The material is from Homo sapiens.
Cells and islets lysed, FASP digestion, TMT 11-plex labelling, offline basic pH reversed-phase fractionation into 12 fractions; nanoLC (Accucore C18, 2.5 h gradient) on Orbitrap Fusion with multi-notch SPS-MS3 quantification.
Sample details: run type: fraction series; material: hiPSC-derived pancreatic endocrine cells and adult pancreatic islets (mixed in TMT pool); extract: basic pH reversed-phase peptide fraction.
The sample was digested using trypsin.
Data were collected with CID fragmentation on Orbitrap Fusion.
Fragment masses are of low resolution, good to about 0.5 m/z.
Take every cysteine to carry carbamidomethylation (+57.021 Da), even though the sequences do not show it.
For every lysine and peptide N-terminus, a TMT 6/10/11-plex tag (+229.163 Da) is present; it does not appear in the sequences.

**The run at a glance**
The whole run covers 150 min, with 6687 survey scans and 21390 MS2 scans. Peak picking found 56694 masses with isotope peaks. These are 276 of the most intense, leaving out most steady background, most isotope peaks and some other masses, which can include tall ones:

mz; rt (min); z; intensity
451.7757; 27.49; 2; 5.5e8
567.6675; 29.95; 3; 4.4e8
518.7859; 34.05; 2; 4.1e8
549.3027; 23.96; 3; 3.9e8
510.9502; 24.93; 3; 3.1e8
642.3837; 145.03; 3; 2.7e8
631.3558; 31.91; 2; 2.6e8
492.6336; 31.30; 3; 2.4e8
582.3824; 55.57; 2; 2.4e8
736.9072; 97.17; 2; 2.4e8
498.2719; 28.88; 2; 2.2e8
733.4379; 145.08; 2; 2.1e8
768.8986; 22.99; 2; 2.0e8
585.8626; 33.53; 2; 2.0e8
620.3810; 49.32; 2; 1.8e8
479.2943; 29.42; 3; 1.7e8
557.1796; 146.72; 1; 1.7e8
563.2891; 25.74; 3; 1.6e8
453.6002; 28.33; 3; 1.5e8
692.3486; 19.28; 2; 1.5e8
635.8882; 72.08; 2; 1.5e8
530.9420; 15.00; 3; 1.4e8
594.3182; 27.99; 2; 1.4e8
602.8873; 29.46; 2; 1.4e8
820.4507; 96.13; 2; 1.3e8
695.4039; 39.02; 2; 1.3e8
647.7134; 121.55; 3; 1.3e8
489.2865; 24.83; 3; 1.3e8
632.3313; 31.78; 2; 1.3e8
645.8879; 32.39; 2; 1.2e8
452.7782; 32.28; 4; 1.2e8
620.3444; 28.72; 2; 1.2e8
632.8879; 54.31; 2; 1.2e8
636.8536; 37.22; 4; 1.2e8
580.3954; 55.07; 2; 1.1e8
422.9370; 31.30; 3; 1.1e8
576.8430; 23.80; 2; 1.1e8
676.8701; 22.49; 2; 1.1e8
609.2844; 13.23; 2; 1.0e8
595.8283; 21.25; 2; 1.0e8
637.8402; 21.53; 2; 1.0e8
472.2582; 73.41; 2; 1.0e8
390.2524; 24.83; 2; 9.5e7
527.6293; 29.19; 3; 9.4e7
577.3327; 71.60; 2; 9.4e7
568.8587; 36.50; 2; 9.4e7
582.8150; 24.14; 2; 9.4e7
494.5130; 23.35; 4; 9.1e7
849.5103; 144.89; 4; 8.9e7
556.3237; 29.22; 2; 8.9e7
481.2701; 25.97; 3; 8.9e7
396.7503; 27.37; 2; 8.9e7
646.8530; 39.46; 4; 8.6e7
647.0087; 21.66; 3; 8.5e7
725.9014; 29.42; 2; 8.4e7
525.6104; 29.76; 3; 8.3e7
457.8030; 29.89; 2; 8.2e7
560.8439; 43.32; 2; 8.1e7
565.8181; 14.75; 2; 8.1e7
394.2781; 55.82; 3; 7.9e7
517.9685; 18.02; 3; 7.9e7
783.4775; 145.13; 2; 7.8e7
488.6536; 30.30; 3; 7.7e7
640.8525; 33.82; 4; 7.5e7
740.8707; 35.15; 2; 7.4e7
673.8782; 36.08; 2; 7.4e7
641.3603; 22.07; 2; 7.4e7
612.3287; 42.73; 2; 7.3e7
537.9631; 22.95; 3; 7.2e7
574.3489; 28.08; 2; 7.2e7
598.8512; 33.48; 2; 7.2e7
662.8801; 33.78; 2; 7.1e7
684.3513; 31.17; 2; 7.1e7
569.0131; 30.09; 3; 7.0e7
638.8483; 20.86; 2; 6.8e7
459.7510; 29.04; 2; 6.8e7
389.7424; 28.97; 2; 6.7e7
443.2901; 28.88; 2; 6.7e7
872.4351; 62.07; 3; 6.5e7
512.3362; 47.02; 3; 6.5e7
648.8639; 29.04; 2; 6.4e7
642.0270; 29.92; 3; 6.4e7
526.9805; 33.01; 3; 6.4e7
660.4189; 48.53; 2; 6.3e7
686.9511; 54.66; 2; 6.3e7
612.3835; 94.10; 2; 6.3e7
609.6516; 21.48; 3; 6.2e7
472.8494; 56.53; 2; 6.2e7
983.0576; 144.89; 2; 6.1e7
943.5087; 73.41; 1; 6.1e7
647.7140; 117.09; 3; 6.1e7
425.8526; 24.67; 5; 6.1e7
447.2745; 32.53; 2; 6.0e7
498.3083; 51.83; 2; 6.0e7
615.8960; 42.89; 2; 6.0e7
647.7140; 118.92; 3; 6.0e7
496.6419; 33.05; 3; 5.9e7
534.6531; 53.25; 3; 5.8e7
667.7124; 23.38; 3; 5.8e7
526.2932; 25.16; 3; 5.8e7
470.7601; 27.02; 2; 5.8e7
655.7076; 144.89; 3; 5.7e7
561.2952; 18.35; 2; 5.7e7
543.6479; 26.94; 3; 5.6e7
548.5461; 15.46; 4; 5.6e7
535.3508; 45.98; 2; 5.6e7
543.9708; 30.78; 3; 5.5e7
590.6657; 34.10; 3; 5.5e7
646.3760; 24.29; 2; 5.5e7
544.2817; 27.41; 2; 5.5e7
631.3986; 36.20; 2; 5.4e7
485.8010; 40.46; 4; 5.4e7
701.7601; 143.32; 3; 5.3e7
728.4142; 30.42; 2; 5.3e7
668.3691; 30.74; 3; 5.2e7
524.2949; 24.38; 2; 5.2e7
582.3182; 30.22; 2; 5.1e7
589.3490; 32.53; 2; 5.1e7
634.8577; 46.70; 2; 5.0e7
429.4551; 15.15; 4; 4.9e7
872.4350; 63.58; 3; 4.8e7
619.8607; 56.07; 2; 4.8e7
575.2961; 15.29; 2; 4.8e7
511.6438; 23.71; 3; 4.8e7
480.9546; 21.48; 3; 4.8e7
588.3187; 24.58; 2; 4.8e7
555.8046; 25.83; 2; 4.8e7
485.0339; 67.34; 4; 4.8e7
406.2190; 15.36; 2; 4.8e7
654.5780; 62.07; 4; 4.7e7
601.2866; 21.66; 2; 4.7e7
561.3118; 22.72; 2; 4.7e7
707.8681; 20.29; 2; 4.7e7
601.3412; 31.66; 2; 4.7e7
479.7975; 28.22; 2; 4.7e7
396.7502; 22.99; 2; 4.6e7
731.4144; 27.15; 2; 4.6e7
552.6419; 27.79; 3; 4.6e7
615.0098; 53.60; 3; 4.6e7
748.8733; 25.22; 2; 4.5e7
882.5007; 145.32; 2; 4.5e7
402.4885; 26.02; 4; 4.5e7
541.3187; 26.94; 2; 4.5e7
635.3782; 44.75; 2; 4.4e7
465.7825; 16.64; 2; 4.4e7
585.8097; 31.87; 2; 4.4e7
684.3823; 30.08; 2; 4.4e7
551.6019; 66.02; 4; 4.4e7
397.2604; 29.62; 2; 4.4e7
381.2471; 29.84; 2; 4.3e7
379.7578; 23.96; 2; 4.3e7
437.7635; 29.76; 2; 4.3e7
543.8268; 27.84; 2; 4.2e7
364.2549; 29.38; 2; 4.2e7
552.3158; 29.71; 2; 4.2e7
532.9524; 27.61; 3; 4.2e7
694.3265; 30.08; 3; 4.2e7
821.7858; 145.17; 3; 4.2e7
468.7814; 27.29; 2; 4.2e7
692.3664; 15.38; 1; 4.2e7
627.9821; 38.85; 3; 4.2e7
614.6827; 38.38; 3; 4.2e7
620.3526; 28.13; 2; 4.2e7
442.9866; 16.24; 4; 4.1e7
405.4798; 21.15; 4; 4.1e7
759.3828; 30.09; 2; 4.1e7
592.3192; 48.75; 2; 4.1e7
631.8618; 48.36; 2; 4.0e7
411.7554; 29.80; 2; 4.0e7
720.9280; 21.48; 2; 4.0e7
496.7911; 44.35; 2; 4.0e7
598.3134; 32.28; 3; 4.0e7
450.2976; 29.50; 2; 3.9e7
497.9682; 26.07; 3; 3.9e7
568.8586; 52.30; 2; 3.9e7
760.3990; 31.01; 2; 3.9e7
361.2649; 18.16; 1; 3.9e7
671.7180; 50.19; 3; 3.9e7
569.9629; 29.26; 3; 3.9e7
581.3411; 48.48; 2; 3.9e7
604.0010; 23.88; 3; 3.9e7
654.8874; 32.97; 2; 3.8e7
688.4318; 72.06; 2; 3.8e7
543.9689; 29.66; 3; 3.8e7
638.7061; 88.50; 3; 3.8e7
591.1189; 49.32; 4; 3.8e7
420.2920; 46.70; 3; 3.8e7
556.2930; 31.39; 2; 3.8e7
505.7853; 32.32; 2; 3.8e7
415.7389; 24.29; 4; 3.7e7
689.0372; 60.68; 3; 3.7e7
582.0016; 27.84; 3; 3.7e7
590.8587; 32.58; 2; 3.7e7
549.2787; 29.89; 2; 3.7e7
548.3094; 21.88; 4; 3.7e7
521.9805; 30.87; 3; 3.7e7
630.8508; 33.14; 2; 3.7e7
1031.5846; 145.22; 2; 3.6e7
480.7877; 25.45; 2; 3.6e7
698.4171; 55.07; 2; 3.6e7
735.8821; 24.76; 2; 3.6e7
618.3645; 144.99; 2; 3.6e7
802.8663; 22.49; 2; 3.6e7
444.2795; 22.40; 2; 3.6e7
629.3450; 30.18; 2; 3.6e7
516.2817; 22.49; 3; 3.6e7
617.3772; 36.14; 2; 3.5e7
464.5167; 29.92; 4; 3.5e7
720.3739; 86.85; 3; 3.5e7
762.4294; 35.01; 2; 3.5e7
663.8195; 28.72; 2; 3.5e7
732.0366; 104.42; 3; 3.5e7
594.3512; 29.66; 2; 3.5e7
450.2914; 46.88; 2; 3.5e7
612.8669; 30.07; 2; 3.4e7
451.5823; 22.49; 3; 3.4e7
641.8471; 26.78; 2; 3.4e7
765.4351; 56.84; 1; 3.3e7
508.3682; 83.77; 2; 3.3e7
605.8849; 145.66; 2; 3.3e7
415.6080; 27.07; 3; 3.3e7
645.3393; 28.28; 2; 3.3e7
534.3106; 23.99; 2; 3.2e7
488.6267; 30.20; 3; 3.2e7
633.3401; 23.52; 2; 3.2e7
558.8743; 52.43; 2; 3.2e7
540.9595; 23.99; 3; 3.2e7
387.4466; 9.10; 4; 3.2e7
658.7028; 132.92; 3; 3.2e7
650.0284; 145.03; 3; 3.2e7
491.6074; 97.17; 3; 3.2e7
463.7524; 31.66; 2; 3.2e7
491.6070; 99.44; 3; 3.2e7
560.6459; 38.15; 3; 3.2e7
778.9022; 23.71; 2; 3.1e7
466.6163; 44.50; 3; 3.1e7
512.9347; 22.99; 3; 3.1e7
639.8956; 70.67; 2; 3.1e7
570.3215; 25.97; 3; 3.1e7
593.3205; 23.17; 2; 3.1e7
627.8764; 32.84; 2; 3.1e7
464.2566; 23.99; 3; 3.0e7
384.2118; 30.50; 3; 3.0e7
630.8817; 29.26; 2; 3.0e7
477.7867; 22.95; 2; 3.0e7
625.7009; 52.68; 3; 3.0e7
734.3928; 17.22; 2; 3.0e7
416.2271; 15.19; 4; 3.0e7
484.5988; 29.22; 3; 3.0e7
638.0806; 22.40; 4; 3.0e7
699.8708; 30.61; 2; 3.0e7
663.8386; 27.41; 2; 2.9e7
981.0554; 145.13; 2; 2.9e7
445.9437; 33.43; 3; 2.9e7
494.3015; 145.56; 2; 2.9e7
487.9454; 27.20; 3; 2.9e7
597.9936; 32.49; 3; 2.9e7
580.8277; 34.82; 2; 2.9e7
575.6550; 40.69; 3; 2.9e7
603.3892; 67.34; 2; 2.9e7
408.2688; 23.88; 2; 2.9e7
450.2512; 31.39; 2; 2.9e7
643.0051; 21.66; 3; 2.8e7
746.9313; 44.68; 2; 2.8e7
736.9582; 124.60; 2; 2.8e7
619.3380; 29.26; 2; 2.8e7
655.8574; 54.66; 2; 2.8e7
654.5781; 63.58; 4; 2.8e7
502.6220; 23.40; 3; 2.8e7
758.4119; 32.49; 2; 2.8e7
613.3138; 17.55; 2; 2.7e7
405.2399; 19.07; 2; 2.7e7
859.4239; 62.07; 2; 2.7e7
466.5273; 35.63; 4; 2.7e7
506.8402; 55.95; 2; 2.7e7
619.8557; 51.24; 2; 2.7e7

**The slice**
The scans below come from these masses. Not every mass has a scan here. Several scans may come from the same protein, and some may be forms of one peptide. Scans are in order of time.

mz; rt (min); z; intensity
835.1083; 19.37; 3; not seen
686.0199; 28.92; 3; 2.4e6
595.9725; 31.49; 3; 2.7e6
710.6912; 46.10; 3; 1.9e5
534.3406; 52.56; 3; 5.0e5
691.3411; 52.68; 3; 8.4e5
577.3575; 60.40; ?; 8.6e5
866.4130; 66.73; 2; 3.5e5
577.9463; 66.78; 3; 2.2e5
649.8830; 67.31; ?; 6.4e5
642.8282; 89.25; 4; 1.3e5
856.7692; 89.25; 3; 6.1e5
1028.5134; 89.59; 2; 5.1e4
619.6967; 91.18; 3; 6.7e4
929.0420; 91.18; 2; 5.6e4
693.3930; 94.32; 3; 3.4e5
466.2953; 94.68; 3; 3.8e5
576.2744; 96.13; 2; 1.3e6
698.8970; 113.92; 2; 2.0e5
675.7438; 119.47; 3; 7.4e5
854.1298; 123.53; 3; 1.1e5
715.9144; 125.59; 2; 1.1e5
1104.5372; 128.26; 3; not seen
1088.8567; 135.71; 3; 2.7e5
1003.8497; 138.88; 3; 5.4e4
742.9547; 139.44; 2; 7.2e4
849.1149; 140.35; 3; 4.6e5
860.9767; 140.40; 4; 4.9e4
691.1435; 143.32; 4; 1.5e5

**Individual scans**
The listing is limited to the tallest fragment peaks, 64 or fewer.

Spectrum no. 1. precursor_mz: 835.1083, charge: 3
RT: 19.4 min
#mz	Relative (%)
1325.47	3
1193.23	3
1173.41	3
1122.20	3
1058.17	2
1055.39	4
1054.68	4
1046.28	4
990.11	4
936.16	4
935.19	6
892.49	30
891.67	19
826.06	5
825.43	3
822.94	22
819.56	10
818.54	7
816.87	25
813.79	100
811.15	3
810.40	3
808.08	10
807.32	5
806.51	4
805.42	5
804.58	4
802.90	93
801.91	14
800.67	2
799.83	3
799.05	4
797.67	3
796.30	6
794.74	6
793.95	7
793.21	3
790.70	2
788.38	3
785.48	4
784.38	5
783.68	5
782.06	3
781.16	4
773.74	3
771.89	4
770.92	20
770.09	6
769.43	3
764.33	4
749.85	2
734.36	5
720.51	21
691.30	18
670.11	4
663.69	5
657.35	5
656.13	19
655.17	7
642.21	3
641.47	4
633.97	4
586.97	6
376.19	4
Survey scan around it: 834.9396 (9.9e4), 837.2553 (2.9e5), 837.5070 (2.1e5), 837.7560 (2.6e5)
Match: EKTVQQHAGETDPVTTM[+15.9949]R with an M+1 precursor, 50%
Fragment annotation: 720.51 is y6 | 770.92 is b17-H2O+++ | 891.67 is b12++ | 691.30 is b8++ | 793.95 is y14++ | 990.11 is b14++

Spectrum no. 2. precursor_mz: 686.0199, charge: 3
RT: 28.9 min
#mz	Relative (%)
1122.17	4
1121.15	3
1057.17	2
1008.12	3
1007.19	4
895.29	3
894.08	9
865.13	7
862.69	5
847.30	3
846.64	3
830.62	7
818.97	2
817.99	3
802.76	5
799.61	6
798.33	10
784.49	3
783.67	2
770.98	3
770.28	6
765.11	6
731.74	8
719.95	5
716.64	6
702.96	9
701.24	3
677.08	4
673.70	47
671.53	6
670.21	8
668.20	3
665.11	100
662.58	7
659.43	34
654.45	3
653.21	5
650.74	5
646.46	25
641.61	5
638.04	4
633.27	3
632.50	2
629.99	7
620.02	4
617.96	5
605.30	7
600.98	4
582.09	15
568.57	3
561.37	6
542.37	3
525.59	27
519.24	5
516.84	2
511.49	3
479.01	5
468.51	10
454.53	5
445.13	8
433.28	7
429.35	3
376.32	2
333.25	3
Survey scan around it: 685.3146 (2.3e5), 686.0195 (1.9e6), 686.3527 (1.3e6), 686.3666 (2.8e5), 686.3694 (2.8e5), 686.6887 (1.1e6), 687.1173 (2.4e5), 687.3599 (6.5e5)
Match: AQLQQHNLEM[+15.9949]VGEGTR, 99%
Fragment annotation: 525.59 is b7++ | 646.46 is b9++ | 582.09 is b8++ | 798.33 is b5 | 468.51 is b6++ | 894.08 is y8 | 670.21 is b4 | 765.11 is y7 | 1007.19 is y9 | 1008.12 is y9 iso1

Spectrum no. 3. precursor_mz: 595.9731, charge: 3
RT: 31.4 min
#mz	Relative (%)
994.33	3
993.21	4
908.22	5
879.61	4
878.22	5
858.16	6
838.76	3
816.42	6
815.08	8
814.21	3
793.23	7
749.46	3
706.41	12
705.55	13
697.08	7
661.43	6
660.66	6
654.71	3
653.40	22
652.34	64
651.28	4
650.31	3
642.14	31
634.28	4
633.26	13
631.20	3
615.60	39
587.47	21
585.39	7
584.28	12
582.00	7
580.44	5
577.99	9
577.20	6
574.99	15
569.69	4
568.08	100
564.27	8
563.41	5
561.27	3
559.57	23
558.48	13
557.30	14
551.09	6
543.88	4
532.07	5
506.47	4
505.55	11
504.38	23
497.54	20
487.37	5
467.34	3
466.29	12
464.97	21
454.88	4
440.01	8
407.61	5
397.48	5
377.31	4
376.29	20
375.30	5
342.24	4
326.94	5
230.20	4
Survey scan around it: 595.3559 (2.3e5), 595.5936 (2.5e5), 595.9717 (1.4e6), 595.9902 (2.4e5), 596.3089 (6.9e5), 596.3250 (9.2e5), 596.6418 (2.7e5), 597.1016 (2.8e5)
Match: HVWPEDCEQK, 99%
Fragment annotation: 568.08 is y7++ | 652.34 is b3 | 642.14 is b8++ | 504.38 is y2 | 653.40 is b3 iso1 | 376.29 is y1 | 497.54 is b6++ | 466.29 is b2 | 454.88 is y5++ | 377.31 is y1 iso1 | 749.46 is b4 | 467.34 is b2 iso1

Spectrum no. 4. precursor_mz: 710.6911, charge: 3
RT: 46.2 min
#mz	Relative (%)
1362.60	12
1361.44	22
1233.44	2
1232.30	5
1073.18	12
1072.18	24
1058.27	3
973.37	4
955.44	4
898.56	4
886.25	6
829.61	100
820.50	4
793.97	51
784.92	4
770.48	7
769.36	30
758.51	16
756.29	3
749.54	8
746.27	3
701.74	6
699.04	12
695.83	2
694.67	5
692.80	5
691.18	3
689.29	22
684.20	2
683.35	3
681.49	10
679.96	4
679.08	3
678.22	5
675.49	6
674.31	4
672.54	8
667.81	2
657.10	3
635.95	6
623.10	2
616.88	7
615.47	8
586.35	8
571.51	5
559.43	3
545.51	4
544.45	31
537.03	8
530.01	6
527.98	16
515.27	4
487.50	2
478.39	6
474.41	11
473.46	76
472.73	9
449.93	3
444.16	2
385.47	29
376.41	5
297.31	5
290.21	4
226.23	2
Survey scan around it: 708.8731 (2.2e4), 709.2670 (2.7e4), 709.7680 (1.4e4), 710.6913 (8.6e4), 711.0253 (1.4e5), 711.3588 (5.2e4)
Match: SYDYQSVCEPGAAPK, 99%
Fragment annotation: 829.61 is b13++ | 473.46 is y2 | 793.97 is b12++ | 544.45 is y3 | 769.36 is y6 | 385.47 is y6++ | 1361.44 is b9 | 527.98 is b7-H2O++ | 758.51 is b4 or b11++ | 1362.60 is b9 iso1 | 474.41 is y2 iso1 | 681.49 is b9++ | 672.54 is y5 | 615.47 is y4 | 537.03 is b7++ | 770.48 is y6 iso1 | 616.88 is b8++ | 530.01 is y8++ | 376.41 is y1 | 955.44 is b6-H2O | 545.51 is y3 iso1 | 898.56 is y7 | 973.37 is b6 | 449.93 is y7++ | 623.10 is y10++

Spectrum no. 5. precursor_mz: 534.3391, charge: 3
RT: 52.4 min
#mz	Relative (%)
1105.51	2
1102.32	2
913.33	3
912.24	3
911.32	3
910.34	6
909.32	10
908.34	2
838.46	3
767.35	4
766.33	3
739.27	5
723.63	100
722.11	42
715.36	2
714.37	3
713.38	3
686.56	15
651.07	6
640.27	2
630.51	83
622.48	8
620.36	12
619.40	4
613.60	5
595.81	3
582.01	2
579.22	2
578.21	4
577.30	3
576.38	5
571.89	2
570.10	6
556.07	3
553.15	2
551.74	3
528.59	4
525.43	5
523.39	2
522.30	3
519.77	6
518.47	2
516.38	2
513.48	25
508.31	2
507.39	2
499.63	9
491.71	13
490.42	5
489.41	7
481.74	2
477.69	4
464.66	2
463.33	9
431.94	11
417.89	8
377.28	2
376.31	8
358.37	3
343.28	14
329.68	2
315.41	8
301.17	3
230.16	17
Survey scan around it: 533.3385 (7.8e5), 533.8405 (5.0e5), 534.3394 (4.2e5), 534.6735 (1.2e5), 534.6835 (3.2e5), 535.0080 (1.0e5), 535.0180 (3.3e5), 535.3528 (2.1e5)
Match: AKGFYISK, 99%
Fragment annotation: 630.51 is a2 | 513.48 is b5++ | 431.94 is b4++ | 463.33 is y2 | 376.31 is y1 | 570.10 is b6++ | 651.07 is y7++ | 576.38 is y3 | 613.60 is b7++ | 301.17 is b1 | 377.28 is y1 iso1

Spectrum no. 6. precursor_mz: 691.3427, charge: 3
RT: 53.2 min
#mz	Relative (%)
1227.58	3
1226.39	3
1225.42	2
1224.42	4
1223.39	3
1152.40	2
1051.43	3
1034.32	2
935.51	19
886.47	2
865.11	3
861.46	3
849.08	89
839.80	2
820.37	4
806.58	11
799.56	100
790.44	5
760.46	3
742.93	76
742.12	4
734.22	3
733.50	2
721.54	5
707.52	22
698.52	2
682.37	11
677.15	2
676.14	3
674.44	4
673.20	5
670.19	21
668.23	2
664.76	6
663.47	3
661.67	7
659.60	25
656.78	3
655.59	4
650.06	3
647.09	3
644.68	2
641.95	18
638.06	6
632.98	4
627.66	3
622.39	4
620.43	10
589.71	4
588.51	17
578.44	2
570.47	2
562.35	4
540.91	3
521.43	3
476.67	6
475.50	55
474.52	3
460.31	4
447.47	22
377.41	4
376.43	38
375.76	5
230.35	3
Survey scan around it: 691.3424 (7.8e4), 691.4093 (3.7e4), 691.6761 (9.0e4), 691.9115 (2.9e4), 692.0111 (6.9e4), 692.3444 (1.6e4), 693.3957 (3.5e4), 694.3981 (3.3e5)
Match: DM[+15.9949]QPSM[+15.9949]ESDMALVK, 70%; DM[+15.9949]QPSMESDM[+15.9949]ALVK, 15%
Positional isomers that this scan does not fully resolve.
Fragment annotation for the leading candidate: 799.56 is b12++ | 849.08 is b13++ | 742.93 is b11++ | 475.50 is y2 | 376.43 is y1 | 659.60 is y4 | 707.52 is b10++ | 670.19 is y10-NH3++ | 641.95 is b9++ | 588.51 is y3 | 620.43 is b3 | 476.67 is y2 iso1 | 377.41 is y1 iso1 | 540.91 is b7++

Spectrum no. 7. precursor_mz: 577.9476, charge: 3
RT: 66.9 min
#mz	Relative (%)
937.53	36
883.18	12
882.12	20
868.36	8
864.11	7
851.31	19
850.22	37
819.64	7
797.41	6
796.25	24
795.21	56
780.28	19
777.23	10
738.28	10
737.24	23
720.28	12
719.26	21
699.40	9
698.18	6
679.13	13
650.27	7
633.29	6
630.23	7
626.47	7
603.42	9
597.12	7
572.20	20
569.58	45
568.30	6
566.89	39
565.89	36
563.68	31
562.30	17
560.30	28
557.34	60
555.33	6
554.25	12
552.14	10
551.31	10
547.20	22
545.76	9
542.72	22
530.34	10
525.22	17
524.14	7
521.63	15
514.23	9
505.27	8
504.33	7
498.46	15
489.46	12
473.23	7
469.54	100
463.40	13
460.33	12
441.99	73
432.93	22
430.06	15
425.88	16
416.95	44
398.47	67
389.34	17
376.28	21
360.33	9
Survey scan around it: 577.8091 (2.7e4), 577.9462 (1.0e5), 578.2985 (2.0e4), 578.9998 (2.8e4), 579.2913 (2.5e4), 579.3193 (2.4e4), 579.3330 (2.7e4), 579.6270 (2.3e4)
Match: QEYSISPTDFCR, 90%
Fragment annotation: 469.54 is b6++ | 441.99 is y7++ | 398.47 is y6++ | 795.21 is y6 | 850.22 is b5 | 937.53 is b6 | 796.25 is y6 iso1 | 737.24 is b4 | 719.26 is b4-H2O | 882.12 is y7 | 851.31 is b5 iso1 | 498.46 is y8++ | 883.18 is y7 iso1 | 720.28 is b4-H2O iso1 | 738.28 is b4 iso1 | 699.40 is b10++ | 597.12 is y4 | 650.27 is b3 | 633.29 is b3-NH3 | 568.30 is b8++ | 698.18 is y5

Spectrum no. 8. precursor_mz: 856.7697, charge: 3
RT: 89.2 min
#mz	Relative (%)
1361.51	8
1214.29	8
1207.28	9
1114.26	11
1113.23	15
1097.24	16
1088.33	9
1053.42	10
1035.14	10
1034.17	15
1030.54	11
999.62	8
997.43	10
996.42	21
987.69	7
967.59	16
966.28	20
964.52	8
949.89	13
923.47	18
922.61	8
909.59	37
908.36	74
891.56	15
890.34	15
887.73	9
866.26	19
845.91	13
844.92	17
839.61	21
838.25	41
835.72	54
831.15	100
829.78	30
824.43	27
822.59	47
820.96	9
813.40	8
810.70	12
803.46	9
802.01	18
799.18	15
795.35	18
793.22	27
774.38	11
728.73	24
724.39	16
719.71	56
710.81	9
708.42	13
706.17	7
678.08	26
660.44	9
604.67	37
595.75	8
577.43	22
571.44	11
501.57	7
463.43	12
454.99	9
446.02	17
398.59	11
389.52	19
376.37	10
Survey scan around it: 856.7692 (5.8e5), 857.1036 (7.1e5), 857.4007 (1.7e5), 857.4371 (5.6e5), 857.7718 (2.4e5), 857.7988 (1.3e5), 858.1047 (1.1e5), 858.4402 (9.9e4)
Match: NLNHSLPSDFTFQNM[+15.9949]NSK, 99%
Fragment annotation: 831.15 is y12++ | 908.36 is b6 | 719.71 is b11-H2O++ or b11-NH3++ | 838.25 is y5 | 604.67 is b9++ | 678.08 is b10++ | 728.73 is b11++ | 577.43 is y3 | 996.42 is b15++ | 966.28 is y6 | 866.26 is b13++ | 802.01 is b12++ | 795.35 is b5 | 724.39 is y4 | 1097.24 is b17++ | 890.34 is b6-H2O | 1113.23 is y17++ or y7 | 708.42 is b4 | 463.43 is y2 | 1053.42 is b16++ | 376.37 is y1 | 454.99 is b6++ | 887.73 is y13++ | 999.62 is y15++ | 1361.51 is y9 | 706.17 is y4-H2O

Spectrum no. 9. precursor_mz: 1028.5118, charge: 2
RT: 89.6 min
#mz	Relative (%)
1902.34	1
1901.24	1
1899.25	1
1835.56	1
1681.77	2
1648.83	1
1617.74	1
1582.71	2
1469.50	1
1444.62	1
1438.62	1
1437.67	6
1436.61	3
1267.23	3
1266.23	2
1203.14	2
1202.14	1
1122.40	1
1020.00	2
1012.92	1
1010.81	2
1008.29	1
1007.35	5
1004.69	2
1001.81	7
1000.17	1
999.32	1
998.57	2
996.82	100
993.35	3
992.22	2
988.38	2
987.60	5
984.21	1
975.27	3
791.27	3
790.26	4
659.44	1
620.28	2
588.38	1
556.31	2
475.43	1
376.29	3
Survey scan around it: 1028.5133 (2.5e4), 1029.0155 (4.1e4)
Match: DM[+15.9949]QPSMESDMALVK, 90%
Fragment annotation: 790.26 is y5 | 376.29 is y1 | 975.27 is y7-NH3 | 1436.61 is y11 | 992.22 is y7 | 1266.23 is b9

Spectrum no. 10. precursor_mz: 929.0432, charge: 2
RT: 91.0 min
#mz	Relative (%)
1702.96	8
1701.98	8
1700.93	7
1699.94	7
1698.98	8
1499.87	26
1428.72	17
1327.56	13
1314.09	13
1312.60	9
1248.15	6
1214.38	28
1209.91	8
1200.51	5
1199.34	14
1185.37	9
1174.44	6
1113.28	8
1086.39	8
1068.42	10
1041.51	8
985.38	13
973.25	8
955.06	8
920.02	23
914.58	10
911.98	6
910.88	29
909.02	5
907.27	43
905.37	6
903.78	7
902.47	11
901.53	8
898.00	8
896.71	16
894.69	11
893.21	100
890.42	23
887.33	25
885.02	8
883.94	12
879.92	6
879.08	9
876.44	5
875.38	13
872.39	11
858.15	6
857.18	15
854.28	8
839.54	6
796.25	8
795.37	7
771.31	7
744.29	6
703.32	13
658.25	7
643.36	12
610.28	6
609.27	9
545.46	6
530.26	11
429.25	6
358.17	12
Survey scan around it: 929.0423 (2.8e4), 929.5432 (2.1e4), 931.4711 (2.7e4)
Match: QATLTQTLLIQNGAR, 99%
Fragment annotation: 1214.38 is y11 | 1499.87 is y14 | 920.02 is parent-H2O++ | 1428.72 is y13 | 985.38 is y9 | 1327.56 is y12 | 358.17 is b1 | 643.36 is b4 | 530.26 is b3 | 872.39 is b6 | 1068.42 is b8-H2O | 1312.60 is b10 | 854.28 is b6-H2O | 1086.39 is b8 | 973.25 is b7 | 658.25 is y6 | 771.31 is y7 | 429.25 is b2 | 744.29 is b5

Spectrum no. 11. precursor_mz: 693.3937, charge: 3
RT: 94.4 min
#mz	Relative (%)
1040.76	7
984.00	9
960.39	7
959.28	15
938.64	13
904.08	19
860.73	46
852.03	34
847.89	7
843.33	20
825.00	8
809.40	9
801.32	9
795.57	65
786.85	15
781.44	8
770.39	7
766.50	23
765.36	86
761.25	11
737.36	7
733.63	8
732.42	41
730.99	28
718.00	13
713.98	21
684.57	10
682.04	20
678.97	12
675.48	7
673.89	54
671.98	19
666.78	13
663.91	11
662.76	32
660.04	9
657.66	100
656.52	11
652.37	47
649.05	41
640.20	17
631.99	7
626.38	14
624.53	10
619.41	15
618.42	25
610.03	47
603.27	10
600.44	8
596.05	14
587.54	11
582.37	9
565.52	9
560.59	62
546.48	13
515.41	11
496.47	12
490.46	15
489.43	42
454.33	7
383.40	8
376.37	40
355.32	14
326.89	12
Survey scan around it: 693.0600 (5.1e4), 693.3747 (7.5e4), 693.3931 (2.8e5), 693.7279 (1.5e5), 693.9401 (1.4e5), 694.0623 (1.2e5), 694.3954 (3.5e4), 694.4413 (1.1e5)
Match: N[+0.9840]GLHLPEQVQNEIK, 95%
Fragment annotation: 657.66 is y9++ | 765.36 is b5 | 795.57 is b12++ | 560.59 is b8++ | 673.89 is b10++ | 652.37 is b4 | 610.03 is b9++ | 860.73 is y5 | 489.43 is y2 | 732.42 is y4 | 376.37 is y1 | 852.03 is b13++ | 730.99 is b11++ | 618.42 is y3 | 766.50 is b5 iso1 | 713.98 is y10++ | 490.46 is y2 iso1 | 326.89 is b4++ | 496.47 is b7++ | 515.41 is b3 | 383.40 is b5++

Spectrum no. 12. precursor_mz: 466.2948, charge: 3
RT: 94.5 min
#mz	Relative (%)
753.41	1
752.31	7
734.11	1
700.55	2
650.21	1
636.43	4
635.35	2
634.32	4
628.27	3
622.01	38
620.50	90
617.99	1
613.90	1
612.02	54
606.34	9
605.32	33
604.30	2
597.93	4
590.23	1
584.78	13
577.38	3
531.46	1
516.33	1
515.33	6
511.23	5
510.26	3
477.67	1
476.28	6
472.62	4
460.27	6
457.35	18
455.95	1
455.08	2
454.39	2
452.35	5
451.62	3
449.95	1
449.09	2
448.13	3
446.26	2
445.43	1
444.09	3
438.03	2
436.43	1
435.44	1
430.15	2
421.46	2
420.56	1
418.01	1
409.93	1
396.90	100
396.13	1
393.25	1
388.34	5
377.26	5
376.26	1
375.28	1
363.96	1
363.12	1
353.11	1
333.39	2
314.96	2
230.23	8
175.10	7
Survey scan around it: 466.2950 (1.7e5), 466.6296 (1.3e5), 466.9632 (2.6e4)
Match: FVEFLKR, 35%
Fragment annotation: 396.90 is y4++ | 612.02 is b6++ | 605.32 is b3 | 606.34 is b3 iso1 | 752.31 is b4 | 175.10 is y1 | 515.33 is y2-NH3 | 476.28 is b2 | 377.26 is b1 | 577.38 is a3 | 753.41 is b4 iso1 | 516.33 is y2-NH3 iso1

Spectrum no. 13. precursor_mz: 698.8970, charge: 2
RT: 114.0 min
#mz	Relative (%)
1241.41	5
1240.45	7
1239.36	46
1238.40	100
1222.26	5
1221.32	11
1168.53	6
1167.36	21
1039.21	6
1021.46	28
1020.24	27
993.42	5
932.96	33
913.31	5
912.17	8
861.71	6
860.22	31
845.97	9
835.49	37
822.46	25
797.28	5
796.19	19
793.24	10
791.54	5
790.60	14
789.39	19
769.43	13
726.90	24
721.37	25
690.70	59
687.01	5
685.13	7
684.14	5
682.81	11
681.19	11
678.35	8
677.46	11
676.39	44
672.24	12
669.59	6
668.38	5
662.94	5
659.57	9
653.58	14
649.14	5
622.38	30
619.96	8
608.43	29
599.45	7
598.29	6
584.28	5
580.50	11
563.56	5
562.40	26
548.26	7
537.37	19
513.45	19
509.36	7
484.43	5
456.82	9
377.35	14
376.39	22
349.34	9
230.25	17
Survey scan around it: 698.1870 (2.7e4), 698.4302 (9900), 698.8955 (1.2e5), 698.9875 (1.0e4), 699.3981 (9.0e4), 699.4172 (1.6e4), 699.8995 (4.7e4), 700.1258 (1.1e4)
Match: FCALNWK, 99%
Fragment annotation: 676.39 is y3 | 835.49 is b5 | 860.22 is y5 | 608.43 is b3 | 1021.46 is b6 | 562.40 is y2 | 721.37 is b4 | 376.39 is y1 | 537.37 is b2 | 789.39 is y4 | 580.50 is a3 | 677.46 is y3 iso1 | 349.34 is a1 | 509.36 is a2 | 563.56 is y2 iso1

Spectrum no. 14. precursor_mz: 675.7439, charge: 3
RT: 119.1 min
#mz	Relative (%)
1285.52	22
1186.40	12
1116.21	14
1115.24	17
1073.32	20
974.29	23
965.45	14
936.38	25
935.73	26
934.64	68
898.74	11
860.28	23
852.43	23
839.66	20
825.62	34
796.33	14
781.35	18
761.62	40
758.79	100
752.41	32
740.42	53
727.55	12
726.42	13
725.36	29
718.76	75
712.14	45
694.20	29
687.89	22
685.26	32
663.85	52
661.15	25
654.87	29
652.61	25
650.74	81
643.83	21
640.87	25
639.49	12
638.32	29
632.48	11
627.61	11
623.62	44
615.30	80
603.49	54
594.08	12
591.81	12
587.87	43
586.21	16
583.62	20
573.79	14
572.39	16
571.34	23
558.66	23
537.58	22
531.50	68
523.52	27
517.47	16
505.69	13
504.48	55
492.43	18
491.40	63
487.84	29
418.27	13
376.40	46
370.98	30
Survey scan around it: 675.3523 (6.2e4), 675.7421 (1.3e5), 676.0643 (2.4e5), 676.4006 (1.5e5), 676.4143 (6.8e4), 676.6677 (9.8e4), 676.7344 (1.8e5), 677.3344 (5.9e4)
Match: STITLDGGVLVHVQK, 99%
Fragment annotation: 934.64 is y6-H2O | 531.50 is b3 | 504.48 is y2 | 603.49 is y3 | 740.42 is y4 | 376.40 is y1 | 712.14 is b12++ | 761.62 is b13++ | 825.62 is b14++ | 487.84 is b8++ | 640.87 is y10++ | 537.58 is b9++ | 643.83 is b11++ | 583.62 is y9++ | 839.66 is y5 | 418.27 is b2 | 594.08 is b10++ | 632.48 is b4

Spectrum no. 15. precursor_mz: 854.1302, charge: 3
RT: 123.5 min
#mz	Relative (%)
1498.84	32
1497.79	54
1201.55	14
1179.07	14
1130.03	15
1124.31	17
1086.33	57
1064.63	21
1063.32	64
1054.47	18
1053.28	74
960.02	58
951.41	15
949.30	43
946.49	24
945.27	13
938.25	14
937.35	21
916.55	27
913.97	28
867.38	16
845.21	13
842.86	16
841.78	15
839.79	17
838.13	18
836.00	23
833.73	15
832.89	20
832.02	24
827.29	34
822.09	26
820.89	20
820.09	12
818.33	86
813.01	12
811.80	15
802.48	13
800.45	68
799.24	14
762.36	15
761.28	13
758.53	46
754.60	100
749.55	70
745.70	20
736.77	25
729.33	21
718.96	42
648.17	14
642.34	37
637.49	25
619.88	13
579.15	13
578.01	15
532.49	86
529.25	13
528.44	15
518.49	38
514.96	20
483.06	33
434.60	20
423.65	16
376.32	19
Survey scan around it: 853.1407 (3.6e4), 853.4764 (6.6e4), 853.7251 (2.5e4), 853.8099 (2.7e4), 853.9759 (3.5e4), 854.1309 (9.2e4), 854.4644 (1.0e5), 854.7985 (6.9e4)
Match: VLHSSNPVPLYAPNLSPPADSR, 99%
Fragment annotation: 754.60 is b12++ | 532.49 is b8++ | 1053.28 is y10 | 749.55 is y14++ | 1063.32 is b8 | 960.02 is b16++ | 1497.79 is y14 | 718.96 is b11++ | 642.34 is y6 | 483.06 is b7++ | 1498.84 is y14 iso1 | 916.55 is b15++ | 637.49 is b10++ | 946.49 is b7-H2O | 729.33 is y7 | 1054.47 is y10 iso1 | 1124.31 is y11 | 867.38 is b6 | 799.24 is y15++

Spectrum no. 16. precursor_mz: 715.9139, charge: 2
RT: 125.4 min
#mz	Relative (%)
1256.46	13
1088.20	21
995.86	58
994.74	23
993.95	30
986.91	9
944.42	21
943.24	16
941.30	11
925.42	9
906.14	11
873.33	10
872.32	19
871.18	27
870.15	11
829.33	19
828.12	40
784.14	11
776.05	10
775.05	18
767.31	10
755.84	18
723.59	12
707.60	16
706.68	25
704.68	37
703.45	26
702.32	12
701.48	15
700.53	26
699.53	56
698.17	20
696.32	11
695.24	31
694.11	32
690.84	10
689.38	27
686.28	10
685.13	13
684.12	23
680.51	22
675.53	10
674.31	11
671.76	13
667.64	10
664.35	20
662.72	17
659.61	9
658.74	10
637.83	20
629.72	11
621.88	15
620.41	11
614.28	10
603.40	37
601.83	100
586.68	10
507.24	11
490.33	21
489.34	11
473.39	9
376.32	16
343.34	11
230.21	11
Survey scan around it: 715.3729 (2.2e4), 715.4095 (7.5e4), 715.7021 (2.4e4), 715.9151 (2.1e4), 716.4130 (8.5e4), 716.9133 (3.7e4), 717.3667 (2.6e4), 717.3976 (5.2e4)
Match: LFIPEAIQDR, 98%
Fragment annotation: 601.83 is y5 | 828.12 is y7 | 603.40 is b3 | 706.68 is parent-H2O++ | 490.33 is b2 | 1256.46 is b9 | 941.30 is y8 | 343.34 is b1

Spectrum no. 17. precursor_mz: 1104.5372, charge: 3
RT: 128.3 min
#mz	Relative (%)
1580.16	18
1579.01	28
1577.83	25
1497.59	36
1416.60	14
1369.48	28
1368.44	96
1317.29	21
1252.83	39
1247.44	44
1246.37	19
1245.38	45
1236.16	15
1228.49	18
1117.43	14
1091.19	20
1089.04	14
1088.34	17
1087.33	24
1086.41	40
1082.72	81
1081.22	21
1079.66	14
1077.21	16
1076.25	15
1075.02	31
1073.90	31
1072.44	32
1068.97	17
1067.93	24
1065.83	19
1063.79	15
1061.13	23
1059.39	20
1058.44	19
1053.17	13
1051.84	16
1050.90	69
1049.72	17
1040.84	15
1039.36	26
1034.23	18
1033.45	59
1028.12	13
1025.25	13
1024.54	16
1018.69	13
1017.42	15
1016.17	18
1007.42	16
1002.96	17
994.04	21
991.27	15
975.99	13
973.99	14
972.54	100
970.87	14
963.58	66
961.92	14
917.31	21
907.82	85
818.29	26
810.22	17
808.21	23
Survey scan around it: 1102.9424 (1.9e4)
Match: CCEEWVCDEPKDQTVVGPALAAYR, 99%
Fragment annotation: 972.54 is y16++ | 1368.44 is b8 | 907.82 is y15++ | 1245.38 is y12 | 1247.44 is b16++ | 1252.83 is y20++ | 1497.59 is b9 | 1369.48 is b8 iso1 | 818.29 is y8 | 808.21 is b4 | 917.31 is y9 | 1317.29 is y21++ | 1246.37 is y12 iso1 | 1416.60 is b20++ | 1089.04 is b13-H2O++ | 1117.43 is y11

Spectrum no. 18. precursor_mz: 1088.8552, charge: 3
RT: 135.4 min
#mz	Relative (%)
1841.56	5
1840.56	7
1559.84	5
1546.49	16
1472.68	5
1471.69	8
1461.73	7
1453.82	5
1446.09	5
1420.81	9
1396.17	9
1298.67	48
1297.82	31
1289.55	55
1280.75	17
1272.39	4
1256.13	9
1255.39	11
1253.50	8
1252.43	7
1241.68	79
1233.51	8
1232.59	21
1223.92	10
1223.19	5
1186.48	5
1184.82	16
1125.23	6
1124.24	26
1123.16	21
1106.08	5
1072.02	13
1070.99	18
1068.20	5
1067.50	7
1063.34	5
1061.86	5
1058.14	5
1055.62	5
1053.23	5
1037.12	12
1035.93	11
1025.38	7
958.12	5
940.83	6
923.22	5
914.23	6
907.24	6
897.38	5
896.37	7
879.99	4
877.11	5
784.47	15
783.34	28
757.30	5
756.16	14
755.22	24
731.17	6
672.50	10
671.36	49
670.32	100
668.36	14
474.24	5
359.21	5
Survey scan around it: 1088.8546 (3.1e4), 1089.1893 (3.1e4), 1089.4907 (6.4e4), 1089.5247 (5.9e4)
Match: CYDSPPSSPEM[+15.9949]NNSSINNQLLPVDAIR with an M+1 precursor, 25%; CYDSPPSSPEM[+15.9949]NNSSINN[+0.9840]QLLPVDAIR, 20%; CYDSPPSSPEM[+15.9949]NNSSINNQ[+0.9840]LLPVDAIR, 20%; CYDSPPSSPEM[+15.9949]N[+0.9840]NSSINNQLLPVDAIR, 5%
Fragment annotation for the leading candidate: 670.32 is y6 | 1289.55 is y24-H2O++ | 671.36 is y6 iso1 | 1298.67 is y24++ | 1297.82 is b21++ | 783.34 is y7 | 755.22 is b4 | 1123.16 is b8 | 1070.99 is y19++ | 1184.82 is b19++ | 784.47 is y7 iso1 | 668.36 is b3 | 756.16 is b4 iso1 | 1255.39 is y23++ | 896.37 is y8 | 1252.43 is y11 | 940.83 is b15-H2O++ | 474.24 is y4 | 958.12 is y17++ | 359.21 is y3 | 1063.34 is b17++

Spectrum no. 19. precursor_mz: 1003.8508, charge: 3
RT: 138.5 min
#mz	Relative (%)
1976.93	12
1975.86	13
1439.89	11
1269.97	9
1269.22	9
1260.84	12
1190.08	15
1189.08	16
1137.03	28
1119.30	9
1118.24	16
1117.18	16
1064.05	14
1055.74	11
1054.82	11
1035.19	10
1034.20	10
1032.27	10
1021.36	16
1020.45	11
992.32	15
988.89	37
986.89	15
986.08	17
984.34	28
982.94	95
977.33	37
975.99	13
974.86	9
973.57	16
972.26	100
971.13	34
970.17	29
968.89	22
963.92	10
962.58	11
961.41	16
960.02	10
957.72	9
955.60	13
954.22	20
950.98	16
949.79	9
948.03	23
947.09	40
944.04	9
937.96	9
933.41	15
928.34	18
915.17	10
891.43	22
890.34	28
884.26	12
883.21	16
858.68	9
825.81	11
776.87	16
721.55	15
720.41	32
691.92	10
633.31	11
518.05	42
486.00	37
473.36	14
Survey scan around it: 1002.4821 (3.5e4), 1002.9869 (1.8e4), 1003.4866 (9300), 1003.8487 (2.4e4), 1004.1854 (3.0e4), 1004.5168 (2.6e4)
Match: M[+15.9949]QKGDPQVYEELFSYSCPK, 99%
Fragment annotation: 518.05 is b5++ | 947.09 is b12++ | 988.89 is y14++ | 486.00 is y6++ | 720.41 is y4 | 970.17 is y6 | 890.34 is b11++ | 1189.08 is b16++ | 1117.18 is y7 | 883.21 is y5 | 721.55 is y4 iso1 | 1064.05 is b14++ | 1975.86 is y14 | 1976.93 is y14 iso1 | 1020.45 is b13++ | 1054.82 is b14-H2O++ | 633.31 is y3 | 825.81 is b10++ | 1034.20 is b5 | 1269.22 is b17++ | 937.96 is b12-H2O++

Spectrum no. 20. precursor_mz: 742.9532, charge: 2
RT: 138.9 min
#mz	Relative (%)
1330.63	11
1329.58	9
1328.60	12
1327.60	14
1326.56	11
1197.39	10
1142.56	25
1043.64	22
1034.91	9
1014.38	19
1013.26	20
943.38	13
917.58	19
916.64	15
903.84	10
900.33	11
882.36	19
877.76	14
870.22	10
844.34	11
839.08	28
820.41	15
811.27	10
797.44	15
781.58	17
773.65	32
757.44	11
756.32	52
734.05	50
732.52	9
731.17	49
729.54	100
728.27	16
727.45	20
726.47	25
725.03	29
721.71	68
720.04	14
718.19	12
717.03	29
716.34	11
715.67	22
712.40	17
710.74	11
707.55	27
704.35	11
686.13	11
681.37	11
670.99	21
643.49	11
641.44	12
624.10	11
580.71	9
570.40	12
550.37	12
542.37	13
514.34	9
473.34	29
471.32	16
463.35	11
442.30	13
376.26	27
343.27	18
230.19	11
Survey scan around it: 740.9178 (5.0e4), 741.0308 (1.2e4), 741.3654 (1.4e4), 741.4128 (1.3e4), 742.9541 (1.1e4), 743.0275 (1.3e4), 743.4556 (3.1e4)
Match: LQAVDSGLIALR, 99%
Fragment annotation: 729.54 is y7 | 756.32 is b5 | 734.05 is parent-H2O++ | 1142.56 is y11 | 882.36 is b7-H2O | 343.27 is b1 | 471.32 is b2 | 542.37 is b3 | 943.38 is y9 | 641.44 is b4 | 900.33 is b7 | 757.44 is b5 iso1 | 844.34 is y8 | 514.34 is a3

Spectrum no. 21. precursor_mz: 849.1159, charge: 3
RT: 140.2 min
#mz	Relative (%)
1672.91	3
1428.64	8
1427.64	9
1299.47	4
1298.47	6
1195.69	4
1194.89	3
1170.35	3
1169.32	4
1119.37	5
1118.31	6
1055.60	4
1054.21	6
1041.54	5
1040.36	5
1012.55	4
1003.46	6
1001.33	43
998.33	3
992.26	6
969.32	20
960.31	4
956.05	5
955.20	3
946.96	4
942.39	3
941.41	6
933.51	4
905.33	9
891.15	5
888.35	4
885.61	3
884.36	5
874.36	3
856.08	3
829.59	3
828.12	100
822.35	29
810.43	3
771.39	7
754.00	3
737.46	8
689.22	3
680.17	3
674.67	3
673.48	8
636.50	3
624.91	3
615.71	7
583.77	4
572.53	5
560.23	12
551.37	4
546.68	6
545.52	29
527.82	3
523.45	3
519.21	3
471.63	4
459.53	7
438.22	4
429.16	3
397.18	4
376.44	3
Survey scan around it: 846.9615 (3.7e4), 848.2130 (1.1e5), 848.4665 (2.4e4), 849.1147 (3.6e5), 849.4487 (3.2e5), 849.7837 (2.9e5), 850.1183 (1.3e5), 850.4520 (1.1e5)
Match: LSDPELGVEEEPFHTIM[+15.9949]K, 99%
Fragment annotation: 1001.33 is y15++ | 822.35 is y12-H2O++ | 560.23 is y7++ | 905.33 is b14++ | 1427.64 is b11 | 1428.64 is b11 iso1 | 737.46 is y4 | 771.39 is b5 | 941.41 is b7 | 1298.47 is b10 | 1040.36 is b8 | 884.36 is b6 | 1299.47 is b10 iso1 | 942.39 is b7 iso1 | 874.36 is y5

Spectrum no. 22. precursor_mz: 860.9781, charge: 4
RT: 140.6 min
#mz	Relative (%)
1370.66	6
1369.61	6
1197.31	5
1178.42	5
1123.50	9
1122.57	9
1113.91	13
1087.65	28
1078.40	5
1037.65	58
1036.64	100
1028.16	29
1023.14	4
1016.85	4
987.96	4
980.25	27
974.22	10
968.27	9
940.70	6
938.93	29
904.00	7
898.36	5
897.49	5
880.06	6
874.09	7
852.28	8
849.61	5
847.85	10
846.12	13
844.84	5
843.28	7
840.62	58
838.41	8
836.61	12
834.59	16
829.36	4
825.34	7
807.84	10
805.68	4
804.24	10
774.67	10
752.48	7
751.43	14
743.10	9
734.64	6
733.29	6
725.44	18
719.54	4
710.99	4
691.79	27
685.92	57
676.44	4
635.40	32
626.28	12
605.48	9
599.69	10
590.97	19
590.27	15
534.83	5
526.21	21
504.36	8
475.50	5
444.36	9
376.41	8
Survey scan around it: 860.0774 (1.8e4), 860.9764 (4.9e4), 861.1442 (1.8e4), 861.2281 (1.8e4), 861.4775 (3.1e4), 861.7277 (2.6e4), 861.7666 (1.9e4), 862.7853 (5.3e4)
Match: DVPPLSETEATPVPIKDM[+15.9949]EIAQTQK, 99%
Fragment annotation: 1036.64 is y14++ | 938.93 is y12++ | 691.79 is y14+++ | 751.43 is b5 | 626.28 is y12+++ | 774.67 is b13-H2O++ | 804.24 is y5 | 1122.57 is y16++ | 444.36 is b2 | 605.48 is y3 | 838.41 is b6 | 504.36 is y2 | 752.48 is b5 iso1 | 1369.61 is b11 | 1370.66 is b11 iso1 | 987.96 is y13++

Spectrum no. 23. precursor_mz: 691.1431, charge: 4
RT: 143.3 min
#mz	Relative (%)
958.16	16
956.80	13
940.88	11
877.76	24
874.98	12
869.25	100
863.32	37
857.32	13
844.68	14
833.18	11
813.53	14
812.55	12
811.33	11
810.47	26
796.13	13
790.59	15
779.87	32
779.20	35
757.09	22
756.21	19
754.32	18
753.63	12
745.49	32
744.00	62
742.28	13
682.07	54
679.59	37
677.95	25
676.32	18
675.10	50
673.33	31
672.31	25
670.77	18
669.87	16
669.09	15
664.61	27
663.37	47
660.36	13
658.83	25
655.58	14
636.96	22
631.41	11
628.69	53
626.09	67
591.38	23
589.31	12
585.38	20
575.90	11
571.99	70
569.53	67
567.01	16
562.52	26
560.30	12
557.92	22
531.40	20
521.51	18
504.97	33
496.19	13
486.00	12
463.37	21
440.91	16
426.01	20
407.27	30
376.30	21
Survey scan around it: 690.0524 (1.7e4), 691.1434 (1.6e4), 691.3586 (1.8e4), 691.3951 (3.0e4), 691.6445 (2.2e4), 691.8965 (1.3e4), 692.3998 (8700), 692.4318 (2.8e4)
Match: RFSTEYELQQLEQFKK, 99%
Fragment annotation: 571.99 is b7++ | 569.53 is y5++ | 626.09 is y6++ | 744.00 is y14+++ | 628.69 is b8++ | 810.47 is y9++ | 877.76 is b12++ | 376.30 is y1 | 426.01 is b5++ | 956.80 is y11++ | 874.98 is y10++

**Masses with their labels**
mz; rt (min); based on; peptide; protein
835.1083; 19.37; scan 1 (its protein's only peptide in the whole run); EKTVQQHAGETDPVTTM[+15.9949]R with an M+1 precursor (uncertain); HAGH, if the peptide is right (rests on one peptide)
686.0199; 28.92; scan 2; AQLQQHNLEM[+15.9949]VGEGTR; USF2
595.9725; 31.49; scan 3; HVWPEDCEQK; THNSL1
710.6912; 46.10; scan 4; SYDYQSVCEPGAAPK; CACNA2D1 (or a close relative)
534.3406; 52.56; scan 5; AKGFYISK; ANPEP
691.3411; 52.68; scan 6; DM[+15.9949]QPSM[+15.9949]ESDMALVK (site uncertain); MAP4
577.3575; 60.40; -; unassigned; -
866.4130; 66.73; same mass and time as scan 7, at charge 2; QEYSISPTDFCR; RHOT1
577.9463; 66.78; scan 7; QEYSISPTDFCR; RHOT1
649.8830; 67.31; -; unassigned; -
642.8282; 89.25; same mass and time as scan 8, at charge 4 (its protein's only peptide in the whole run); NLNHSLPSDFTFQNM[+15.9949]NSK; STK38 (rests on one peptide)
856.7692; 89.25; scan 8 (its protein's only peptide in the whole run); NLNHSLPSDFTFQNM[+15.9949]NSK; STK38 (rests on one peptide)
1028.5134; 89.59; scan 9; DM[+15.9949]QPSMESDMALVK; MAP4
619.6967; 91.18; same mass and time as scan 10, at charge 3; QATLTQTLLIQNGAR; ITGA5
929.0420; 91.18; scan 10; QATLTQTLLIQNGAR; ITGA5
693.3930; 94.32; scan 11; N[+0.9840]GLHLPEQVQNEIK; NLN
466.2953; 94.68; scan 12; FVEFLKR (only a guess); KPNA6 (or a close relative), if the peptide is right
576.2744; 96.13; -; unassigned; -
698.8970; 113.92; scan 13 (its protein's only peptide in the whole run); FCALNWK; RGN (rests on one peptide)
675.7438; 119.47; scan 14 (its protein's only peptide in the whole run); STITLDGGVLVHVQK; FABP4 (rests on one peptide)
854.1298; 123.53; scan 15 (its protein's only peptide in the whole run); VLHSSNPVPLYAPNLSPPADSR; ZNF592 (rests on one peptide)
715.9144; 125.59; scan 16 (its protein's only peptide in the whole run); LFIPEAIQDR; FIRRM (rests on one peptide)
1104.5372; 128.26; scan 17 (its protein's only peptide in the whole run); CCEEWVCDEPKDQTVVGPALAAYR; CCN2 (rests on one peptide)
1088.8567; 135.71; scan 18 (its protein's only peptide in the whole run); CYDSPPSSPEM[+15.9949]NNSSINNQLLPVDAIR with an M+1 precursor (only a guess); PALS2, if the peptide is right (rests on one peptide)
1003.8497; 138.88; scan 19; M[+15.9949]QKGDPQVYEELFSYSCPK; EIF3L
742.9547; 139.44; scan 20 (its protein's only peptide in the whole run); LQAVDSGLIALR; SMC5 (rests on one peptide)
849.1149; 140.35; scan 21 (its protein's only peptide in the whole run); LSDPELGVEEEPFHTIM[+15.9949]K; NCAPD2 (rests on one peptide)
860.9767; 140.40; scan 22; DVPPLSETEATPVPIKDM[+15.9949]EIAQTQK; MAP4
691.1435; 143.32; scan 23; RFSTEYELQQLEQFKK; ANPEP

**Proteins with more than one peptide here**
- Scans 5 and 23: 2 peptides of Aminopeptidase N (ANPEP, P15144). These scans cover residues 2-9 and 908-923 of its 967 residues.
- Scans 6, 9 and 22: 2 peptides of Microtubule-associated protein 4 (MAP4, P27816). These scans cover residues 291-304 and 575-599 of its 1152 residues.